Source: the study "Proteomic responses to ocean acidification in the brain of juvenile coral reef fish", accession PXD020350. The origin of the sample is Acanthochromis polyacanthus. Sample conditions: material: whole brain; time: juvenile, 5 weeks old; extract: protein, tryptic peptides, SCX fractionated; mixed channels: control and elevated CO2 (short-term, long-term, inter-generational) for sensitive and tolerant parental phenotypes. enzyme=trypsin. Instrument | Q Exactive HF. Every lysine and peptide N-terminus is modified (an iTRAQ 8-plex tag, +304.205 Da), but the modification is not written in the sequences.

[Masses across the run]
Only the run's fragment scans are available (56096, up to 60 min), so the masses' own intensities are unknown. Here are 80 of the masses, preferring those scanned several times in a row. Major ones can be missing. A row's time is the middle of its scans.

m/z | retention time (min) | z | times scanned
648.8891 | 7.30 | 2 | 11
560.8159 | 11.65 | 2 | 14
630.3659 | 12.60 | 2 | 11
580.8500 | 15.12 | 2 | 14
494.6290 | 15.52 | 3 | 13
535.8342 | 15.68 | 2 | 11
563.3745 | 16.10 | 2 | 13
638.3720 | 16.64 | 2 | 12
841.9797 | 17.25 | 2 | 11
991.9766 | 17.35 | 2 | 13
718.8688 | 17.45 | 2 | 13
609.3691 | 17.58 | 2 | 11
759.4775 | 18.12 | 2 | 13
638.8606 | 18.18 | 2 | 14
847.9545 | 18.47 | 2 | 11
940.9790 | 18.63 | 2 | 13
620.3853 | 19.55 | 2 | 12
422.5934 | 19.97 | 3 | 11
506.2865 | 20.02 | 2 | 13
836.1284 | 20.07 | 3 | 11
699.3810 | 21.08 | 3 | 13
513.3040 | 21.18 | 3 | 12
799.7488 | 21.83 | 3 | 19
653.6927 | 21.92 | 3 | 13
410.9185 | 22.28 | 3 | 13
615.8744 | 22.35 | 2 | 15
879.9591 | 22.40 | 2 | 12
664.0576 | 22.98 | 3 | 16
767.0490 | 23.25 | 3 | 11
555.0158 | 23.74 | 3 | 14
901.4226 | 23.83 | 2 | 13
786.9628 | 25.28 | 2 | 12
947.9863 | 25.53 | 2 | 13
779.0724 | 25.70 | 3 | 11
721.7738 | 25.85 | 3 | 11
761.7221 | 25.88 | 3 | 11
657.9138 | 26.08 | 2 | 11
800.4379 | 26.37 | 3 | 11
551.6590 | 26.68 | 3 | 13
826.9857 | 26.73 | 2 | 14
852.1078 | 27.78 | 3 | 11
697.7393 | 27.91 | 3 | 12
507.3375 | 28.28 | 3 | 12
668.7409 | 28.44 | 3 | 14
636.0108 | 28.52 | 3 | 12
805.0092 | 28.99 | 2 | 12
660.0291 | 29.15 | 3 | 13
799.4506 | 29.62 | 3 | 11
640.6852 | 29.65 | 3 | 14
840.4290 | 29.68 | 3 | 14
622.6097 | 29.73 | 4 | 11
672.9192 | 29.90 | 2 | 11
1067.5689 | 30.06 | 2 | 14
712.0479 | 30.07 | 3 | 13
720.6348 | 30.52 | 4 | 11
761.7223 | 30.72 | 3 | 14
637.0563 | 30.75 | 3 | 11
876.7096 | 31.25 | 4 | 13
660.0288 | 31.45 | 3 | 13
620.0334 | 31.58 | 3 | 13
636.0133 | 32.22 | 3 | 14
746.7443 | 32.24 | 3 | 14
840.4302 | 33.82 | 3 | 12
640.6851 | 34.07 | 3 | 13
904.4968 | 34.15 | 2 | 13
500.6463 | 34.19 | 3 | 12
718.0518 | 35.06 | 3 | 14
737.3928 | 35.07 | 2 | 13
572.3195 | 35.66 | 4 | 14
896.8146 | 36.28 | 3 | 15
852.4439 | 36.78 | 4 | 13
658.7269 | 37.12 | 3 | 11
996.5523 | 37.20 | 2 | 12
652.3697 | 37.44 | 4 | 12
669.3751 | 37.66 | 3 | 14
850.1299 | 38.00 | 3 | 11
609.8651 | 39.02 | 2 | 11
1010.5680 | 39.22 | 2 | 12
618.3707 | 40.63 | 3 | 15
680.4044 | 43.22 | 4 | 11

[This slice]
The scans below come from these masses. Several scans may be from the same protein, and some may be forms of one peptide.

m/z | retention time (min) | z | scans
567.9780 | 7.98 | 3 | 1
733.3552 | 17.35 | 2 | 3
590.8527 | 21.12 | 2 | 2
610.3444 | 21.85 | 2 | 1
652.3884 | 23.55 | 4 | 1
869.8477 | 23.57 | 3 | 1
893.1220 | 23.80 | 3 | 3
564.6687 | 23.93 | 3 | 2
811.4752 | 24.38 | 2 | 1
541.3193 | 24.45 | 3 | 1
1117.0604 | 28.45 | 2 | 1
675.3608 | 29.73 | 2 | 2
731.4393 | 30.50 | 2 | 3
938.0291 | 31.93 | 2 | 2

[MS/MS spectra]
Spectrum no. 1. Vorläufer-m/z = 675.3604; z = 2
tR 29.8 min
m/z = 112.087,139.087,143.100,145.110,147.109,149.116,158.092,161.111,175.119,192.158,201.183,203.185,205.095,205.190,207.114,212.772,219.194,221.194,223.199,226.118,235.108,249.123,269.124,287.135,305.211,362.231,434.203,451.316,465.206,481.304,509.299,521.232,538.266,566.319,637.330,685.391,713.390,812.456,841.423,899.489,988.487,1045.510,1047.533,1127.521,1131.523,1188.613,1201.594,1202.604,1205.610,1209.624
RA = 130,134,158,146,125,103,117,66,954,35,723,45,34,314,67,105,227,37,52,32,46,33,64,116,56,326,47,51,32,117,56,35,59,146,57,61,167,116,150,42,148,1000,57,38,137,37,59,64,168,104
Match: GFGFVSFER
Estimated probability: 0.99
Peak labels:
175.119  y1
538.266  y4
637.330  y5
841.423  y7
988.487  y8
362.231  b1
509.299  b2
566.319  b3
713.390  b4
812.456  b5
899.489  b6
158.092  y1-NH3
287.135  y2-NH3
434.203  y3-NH3
521.232  y4-NH3
481.304  a2
685.391  a4
112.087  imm R-NH3
305.211  whole tag

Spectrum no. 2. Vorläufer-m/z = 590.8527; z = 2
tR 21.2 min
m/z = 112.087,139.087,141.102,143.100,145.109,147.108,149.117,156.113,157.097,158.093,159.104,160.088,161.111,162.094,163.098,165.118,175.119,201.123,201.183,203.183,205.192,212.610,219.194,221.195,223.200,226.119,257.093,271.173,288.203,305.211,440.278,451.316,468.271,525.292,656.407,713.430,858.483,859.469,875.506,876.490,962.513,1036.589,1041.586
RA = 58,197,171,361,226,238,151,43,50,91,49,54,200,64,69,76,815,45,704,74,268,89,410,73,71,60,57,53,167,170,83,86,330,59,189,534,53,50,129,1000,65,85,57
Match: YGPALSIR
Estimated probability: 0.90
Peak labels:
175.119  y1
288.203  y2
656.407  y6
713.430  y7
468.271  b1
525.292  b2
158.093  y1-NH3
271.173  y2-NH3
440.278  a1
226.119  int(GPA)
112.087  imm R-NH3
305.211  whole tag

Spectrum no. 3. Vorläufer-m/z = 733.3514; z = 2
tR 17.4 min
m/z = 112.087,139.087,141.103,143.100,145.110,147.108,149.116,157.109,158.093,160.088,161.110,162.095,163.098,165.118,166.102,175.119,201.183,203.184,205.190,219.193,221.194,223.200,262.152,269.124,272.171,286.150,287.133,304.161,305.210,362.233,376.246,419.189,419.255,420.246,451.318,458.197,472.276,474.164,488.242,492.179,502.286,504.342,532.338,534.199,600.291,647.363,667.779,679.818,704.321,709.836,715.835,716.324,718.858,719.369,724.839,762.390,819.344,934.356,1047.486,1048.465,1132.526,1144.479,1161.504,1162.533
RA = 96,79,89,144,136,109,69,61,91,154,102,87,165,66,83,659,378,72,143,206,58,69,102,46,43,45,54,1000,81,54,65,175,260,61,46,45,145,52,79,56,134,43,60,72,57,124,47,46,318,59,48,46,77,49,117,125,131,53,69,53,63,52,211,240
Match: NLDDGLDDER
Estimated probability: 0.65
Other contenders: NLDDGIDDER (0.25)
Leucine and isoleucine cannot be told apart here.
Peak labels for the first candidate:
175.119  y1
304.161  y2
419.189  y3
704.321  y6
819.344  y7
419.255  b1
532.338  b2
647.363  b3
762.390  b4
1162.533  b8
157.109  y1-H2O
158.093  y1-NH3
286.150  y2-H2O
287.133  y2-NH3
504.342  a2
724.839  parent-NH3^2
112.087  imm R-NH3
305.210  whole tag

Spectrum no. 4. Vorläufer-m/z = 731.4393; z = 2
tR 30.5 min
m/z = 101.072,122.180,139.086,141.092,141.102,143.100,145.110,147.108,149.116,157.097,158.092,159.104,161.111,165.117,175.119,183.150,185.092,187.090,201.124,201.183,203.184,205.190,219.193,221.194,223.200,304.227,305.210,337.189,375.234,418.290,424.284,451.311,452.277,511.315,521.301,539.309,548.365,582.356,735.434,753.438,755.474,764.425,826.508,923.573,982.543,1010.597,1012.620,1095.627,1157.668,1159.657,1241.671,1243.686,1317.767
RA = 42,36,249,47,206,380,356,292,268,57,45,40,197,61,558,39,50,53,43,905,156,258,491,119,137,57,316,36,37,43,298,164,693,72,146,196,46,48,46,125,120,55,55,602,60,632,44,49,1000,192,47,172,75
Match: FSPAGPILSIR
Estimated probability: 0.90
Other contenders: FSPAGPIISIR (0.05)
Leucine and isoleucine cannot be told apart here.
Peak labels for the first candidate:
175.119  y1
375.234  y3
755.474  y7
826.508  y8
923.573  y9
1010.597  y10
452.277  b1
539.309  b2
764.425  b5
158.092  y1-NH3
521.301  b2-H2O
424.284  a1
511.315  a2
305.210  whole tag

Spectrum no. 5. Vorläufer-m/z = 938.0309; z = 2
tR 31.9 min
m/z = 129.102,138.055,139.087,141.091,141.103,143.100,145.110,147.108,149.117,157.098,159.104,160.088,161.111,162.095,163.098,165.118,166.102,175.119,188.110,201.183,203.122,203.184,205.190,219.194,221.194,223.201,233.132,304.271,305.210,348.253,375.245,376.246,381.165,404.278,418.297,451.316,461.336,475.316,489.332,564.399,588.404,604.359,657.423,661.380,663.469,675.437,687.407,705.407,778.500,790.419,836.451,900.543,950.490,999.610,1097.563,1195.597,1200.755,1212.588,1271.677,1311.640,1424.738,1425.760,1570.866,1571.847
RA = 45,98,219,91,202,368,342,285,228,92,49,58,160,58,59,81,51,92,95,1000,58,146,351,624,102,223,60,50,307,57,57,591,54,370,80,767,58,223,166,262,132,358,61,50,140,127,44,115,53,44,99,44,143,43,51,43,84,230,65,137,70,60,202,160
Match: ALDTMNFDVIK
Estimated probability: 0.99
Peak labels:
451.316  y1
564.399  y2
663.469  y3
778.500  y4
1271.677  y8
376.246  b1
489.332  b2
604.359  b3
705.407  b4
836.451  b5
950.490  b6
1097.563  b7
1212.588  b8
1311.640  b9
1424.738  b10
687.407  b4-H2O
348.253  a1
461.336  a2
305.210  whole tag

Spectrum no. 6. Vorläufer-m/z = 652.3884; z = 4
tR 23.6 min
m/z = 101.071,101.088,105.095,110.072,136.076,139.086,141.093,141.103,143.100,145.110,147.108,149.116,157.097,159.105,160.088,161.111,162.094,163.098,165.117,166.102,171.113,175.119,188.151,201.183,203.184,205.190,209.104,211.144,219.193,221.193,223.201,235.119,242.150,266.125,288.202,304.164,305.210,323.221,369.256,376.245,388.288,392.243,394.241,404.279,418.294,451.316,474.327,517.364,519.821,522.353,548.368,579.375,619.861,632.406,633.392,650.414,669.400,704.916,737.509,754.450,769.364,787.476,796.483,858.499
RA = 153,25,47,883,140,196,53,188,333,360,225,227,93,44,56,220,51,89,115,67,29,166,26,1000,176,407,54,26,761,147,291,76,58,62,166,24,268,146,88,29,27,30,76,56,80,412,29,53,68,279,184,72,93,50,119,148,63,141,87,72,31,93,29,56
Match: SKVDEAVAVLQAHQAK
Estimated probability: 0.99
Peak labels:
451.316  y1
522.353  y2
650.414  y3
787.476  y4
394.241  y4^2
858.499  y5
392.243  b1
519.821  b4^2
619.861  b6^2
669.400  b7^2
704.916  b8^2
754.450  b9^2
632.406  y3-H2O
633.392  y3-NH3
242.150  int(AVA)
101.071  imm Q
110.072  imm H
305.210  whole tag

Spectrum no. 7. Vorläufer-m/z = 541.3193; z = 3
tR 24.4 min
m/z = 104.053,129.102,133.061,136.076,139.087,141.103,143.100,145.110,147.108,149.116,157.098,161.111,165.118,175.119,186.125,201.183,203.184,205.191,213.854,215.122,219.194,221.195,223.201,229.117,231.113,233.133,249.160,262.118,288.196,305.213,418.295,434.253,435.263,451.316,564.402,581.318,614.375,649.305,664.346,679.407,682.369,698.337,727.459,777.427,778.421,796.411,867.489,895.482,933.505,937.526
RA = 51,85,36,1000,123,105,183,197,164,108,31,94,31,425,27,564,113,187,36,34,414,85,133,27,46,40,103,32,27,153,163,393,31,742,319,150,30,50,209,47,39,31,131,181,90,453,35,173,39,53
Match: EFTNVYIK
Estimated probability: 0.99
Peak labels:
451.316  y1
564.402  y2
727.459  y3
434.253  b1
581.318  b2
682.369  b3
796.411  b4
895.482  b5
867.489  a5
136.076  imm Y
305.213  whole tag

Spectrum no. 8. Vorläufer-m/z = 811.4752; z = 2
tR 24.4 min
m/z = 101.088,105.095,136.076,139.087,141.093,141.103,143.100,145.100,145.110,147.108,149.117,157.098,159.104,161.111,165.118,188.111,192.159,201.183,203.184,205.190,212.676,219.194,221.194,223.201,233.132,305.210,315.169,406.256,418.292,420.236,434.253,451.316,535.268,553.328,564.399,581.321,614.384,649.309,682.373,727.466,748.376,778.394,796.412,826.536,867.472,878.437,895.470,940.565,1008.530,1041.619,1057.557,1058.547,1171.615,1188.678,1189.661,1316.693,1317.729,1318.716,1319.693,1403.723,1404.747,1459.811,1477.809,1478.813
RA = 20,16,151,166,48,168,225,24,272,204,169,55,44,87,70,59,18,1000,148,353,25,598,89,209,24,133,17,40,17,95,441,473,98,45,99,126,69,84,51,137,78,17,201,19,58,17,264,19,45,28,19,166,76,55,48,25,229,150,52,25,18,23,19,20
The same neutral mass as scan 7, in a different charge state and at about the same time. The peaks in common include that scan's b1, b2, b3, b4, b5, y1, y2 and y3.
Match: EFTNVYIK
Estimated probability: 0.99
Peak labels:
451.316  y1
564.399  y2
727.466  y3
826.536  y4
940.565  y5
1041.619  y6
1188.678  y7
434.253  b1
581.321  b2
682.373  b3
796.412  b4
895.470  b5
1058.547  b6
1171.615  b7
778.394  b4-H2O
878.437  b5-NH3
406.256  a1
553.328  a2
136.076  imm Y
305.210  whole tag

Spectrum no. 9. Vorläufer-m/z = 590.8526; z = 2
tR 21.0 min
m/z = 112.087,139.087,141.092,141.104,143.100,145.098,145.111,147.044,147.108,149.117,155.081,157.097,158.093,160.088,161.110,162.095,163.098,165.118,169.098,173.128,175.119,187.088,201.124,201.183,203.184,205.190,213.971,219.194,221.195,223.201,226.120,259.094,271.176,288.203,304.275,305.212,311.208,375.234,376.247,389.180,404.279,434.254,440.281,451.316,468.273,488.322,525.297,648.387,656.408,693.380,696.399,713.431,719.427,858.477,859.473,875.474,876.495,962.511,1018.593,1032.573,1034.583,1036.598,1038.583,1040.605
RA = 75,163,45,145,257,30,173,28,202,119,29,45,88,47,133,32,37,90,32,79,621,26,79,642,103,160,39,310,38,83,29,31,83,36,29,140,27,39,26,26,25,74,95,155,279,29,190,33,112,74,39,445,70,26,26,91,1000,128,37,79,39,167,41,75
Same precursor as scan 2 and at about the same time. The peaks in common include that scan's b1, b2, y1, y2, y6 and y7.
Match: YGPALSIR
Estimated probability: 0.99
Peak labels:
175.119  y1
288.203  y2
375.234  y3
488.322  y4
656.408  y6
713.431  y7
468.273  b1
525.297  b2
693.380  b4
158.093  y1-NH3
271.176  y2-NH3
696.399  y7-NH3
440.281  a1
226.120  int(GPA)
112.087  imm R-NH3
305.212  whole tag

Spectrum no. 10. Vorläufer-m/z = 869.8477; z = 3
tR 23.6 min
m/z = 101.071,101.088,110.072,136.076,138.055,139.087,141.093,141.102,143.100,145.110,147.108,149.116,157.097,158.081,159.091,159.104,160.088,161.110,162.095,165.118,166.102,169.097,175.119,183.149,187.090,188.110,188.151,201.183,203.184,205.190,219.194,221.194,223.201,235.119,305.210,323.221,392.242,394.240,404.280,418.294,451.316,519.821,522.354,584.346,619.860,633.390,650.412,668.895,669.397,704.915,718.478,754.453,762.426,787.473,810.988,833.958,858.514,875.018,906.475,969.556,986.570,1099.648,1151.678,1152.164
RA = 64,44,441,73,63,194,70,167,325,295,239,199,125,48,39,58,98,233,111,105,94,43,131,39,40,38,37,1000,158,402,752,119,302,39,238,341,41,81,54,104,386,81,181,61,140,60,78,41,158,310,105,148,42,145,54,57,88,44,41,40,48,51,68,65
Match: SKVDEAVAVLQAHQAK at M+1
Estimated probability: 0.99
Peak labels:
451.316  y1
522.354  y2
650.412  y3
787.473  y4
394.240  y4^2
858.514  y5
986.570  y6
1099.648  y7
392.242  b1
519.821  b4^2
584.346  b5^2
619.860  b6^2
669.397  b7^2
704.915  b8^2
754.453  b9^2
810.988  b10^2
875.018  b11^2
633.390  y3-NH3
969.556  y6-NH3
833.958  y13-NH3^2
101.071  imm Q
110.072  imm H
305.210  whole tag

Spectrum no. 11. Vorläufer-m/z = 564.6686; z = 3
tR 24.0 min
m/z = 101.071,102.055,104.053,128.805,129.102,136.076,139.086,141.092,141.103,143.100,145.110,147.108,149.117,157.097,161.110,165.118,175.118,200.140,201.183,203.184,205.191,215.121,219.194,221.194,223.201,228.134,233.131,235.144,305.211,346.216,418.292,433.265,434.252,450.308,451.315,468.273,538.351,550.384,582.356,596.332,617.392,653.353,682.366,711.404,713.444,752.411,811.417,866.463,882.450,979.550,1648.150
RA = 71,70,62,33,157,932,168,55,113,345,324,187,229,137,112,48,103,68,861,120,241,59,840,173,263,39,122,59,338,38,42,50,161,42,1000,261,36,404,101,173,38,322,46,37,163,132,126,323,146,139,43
Match: YQGVNLYVK
Estimated probability: 0.99
Peak labels:
451.315  y1
550.384  y2
713.444  y3
468.273  b1
596.332  b2
653.353  b3
752.411  b4
866.463  b5
979.550  b6
101.071  imm Q
136.076  imm Y
305.211  whole tag

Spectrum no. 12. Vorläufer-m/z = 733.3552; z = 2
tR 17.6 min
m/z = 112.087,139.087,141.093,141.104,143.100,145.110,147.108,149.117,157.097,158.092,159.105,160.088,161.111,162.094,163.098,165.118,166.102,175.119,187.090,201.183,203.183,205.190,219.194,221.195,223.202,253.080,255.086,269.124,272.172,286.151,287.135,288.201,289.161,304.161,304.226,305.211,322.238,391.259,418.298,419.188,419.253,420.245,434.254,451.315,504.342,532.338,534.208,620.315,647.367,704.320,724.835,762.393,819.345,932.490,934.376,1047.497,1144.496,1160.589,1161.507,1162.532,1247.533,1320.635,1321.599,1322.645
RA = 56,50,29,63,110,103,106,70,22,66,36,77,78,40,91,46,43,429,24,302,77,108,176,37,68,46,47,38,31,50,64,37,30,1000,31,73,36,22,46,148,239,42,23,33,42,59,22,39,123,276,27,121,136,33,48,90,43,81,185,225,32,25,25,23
Match: NLDDGLDDER
Estimated probability: 0.70
Other contenders: NLDDGIDDER (0.30)
Leucine and isoleucine cannot be told apart here.
Peak labels for the first candidate:
175.119  y1
304.161  y2
419.188  y3
534.208  y4
704.320  y6
819.345  y7
934.376  y8
419.253  b1
532.338  b2
647.367  b3
762.393  b4
932.490  b6
158.092  y1-NH3
286.151  y2-H2O
287.135  y2-NH3
391.259  a1
504.342  a2
724.835  parent-NH3^2
112.087  imm R-NH3
305.211  whole tag

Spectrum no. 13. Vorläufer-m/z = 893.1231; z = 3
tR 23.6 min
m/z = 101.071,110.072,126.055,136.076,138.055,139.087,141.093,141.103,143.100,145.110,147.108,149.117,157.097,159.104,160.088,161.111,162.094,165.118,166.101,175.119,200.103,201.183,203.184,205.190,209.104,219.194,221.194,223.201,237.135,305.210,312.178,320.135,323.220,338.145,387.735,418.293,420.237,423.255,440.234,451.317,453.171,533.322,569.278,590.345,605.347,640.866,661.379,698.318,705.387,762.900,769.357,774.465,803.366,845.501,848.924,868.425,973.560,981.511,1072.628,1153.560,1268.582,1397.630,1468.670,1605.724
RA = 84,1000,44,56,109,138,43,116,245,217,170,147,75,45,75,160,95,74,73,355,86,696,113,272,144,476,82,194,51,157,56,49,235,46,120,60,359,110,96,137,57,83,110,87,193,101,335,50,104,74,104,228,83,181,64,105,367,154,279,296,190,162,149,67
Match: unknown

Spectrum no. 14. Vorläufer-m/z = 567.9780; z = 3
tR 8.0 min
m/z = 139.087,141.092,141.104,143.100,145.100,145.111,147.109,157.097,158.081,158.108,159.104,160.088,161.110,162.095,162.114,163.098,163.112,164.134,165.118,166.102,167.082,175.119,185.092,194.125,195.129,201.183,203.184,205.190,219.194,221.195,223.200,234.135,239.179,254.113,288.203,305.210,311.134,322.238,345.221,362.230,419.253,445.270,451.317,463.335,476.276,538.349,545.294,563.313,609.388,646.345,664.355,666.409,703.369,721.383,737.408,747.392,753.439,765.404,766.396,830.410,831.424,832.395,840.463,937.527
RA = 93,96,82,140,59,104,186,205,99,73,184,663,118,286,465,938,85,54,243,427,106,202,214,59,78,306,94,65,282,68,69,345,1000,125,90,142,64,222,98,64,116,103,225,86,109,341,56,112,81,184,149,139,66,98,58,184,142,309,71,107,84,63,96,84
Match: GGGSTTPSSGASK
Estimated probability: 0.99
Peak labels:
451.317  y1
538.349  y2
609.388  y3
666.409  y4
753.439  y5
840.463  y6
937.527  y7
362.230  b1
419.253  b2
476.276  b3
563.313  b4
664.355  b5
765.404  b6
545.294  b4-H2O
646.345  b5-H2O
747.392  b6-H2O
737.408  a6
305.210  whole tag

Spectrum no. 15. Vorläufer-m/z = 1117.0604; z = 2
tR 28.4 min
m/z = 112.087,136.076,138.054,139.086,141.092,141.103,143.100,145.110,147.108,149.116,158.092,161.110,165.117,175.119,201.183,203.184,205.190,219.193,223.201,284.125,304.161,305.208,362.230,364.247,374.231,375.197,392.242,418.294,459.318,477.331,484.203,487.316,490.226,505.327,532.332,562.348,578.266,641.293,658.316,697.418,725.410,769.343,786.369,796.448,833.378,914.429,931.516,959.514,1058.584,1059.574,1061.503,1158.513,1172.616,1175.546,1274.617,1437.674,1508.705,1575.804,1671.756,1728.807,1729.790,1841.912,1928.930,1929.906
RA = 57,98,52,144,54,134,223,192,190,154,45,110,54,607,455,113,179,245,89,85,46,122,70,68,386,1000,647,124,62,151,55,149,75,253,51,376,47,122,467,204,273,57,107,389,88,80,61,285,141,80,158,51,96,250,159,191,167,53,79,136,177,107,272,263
Match: SLGYAYVNFQQPADAER
Estimated probability: 0.99
Peak labels:
175.119  y1
304.161  y2
375.197  y3
490.226  y4
658.316  y6
786.369  y7
914.429  y8
1061.503  y9
1175.546  y10
1274.617  y11
1437.674  y12
1508.705  y13
1671.756  y14
1728.807  y15
1841.912  y16
392.242  b1
505.327  b2
562.348  b3
725.410  b4
796.448  b5
959.514  b6
1058.584  b7
1172.616  b8
1575.804  b11
158.092  y1-NH3
641.293  y6-NH3
769.343  y7-NH3
1158.513  y10-NH3
487.316  b2-H2O
364.247  a1
477.331  a2
697.418  a4
931.516  a6
284.125  int(PAD)
484.203  int(PADAE)
112.087  imm R-NH3
136.076  imm Y

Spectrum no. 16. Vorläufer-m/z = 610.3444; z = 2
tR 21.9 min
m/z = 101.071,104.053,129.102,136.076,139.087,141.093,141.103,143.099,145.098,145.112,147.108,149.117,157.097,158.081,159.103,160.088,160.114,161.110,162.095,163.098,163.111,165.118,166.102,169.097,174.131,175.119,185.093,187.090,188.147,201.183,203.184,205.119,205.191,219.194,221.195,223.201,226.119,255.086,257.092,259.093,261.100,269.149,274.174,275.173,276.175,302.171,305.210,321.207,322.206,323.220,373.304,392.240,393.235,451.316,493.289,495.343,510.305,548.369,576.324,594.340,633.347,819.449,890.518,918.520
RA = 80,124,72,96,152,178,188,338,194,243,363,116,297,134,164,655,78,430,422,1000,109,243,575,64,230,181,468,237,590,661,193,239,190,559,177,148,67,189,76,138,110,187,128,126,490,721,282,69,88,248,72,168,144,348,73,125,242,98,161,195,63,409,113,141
Match: STTPAGVPSV
Estimated probability: 0.90
Peak labels:
205.119  y2
302.171  y3
392.240  b1
493.289  b2
594.340  b3
819.449  b6
918.520  b7
576.324  b3-H2O
305.210  whole tag

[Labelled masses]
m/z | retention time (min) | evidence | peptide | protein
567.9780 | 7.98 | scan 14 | GGGSTTPSSGASK | Chromobox homolog 5 (HP1 alpha homolog, Drosophila) (A0A3Q1GMX1)
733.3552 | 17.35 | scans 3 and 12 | NLDDGLDDER (I or L uncertain) | Polyadenylate-binding protein (A0A3Q1GF71)
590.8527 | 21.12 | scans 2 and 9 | YGPALSIR | Polyadenylate-binding protein (A0A3Q1GF71)
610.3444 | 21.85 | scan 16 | STTPAGVPSV | Polyadenylate-binding protein (A0A3Q1GF71)
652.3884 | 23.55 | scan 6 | SKVDEAVAVLQAHQAK | Polyadenylate-binding protein (A0A3Q1GF71)
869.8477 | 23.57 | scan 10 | SKVDEAVAVLQAHQAK at M+1 | Polyadenylate-binding protein (A0A3Q1GF71)
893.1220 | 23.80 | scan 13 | unlabelled | -
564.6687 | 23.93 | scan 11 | YQGVNLYVK | Polyadenylate-binding protein (A0A3Q1GF71)
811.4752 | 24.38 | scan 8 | EFTNVYIK | Polyadenylate-binding protein (A0A3Q1GF71)
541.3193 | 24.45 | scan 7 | EFTNVYIK | Polyadenylate-binding protein (A0A3Q1GF71)
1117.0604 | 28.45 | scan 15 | SLGYAYVNFQQPADAER | Polyadenylate-binding protein (A0A3Q1GF71)
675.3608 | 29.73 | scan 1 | GFGFVSFER | Polyadenylate-binding protein (A0A3Q1GF71)
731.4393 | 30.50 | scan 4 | FSPAGPILSIR | Polyadenylate-binding protein (A0A3Q1GF71)
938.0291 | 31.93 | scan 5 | ALDTMNFDVIK | Polyadenylate-binding protein (A0A3Q1GF71)

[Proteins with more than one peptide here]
- Scans 1, 2, 3, 4, 5, 6, 7, 8, 9, 10, 11, 12, 15 and 16: 10 peptides of Polyadenylate-binding protein (A0A3Q1GF71). These scans cover residues 31-41, 51-78, 189-196, 214-221, 232-240, 291-309, 605-620 and 626-635 of its 635 residues.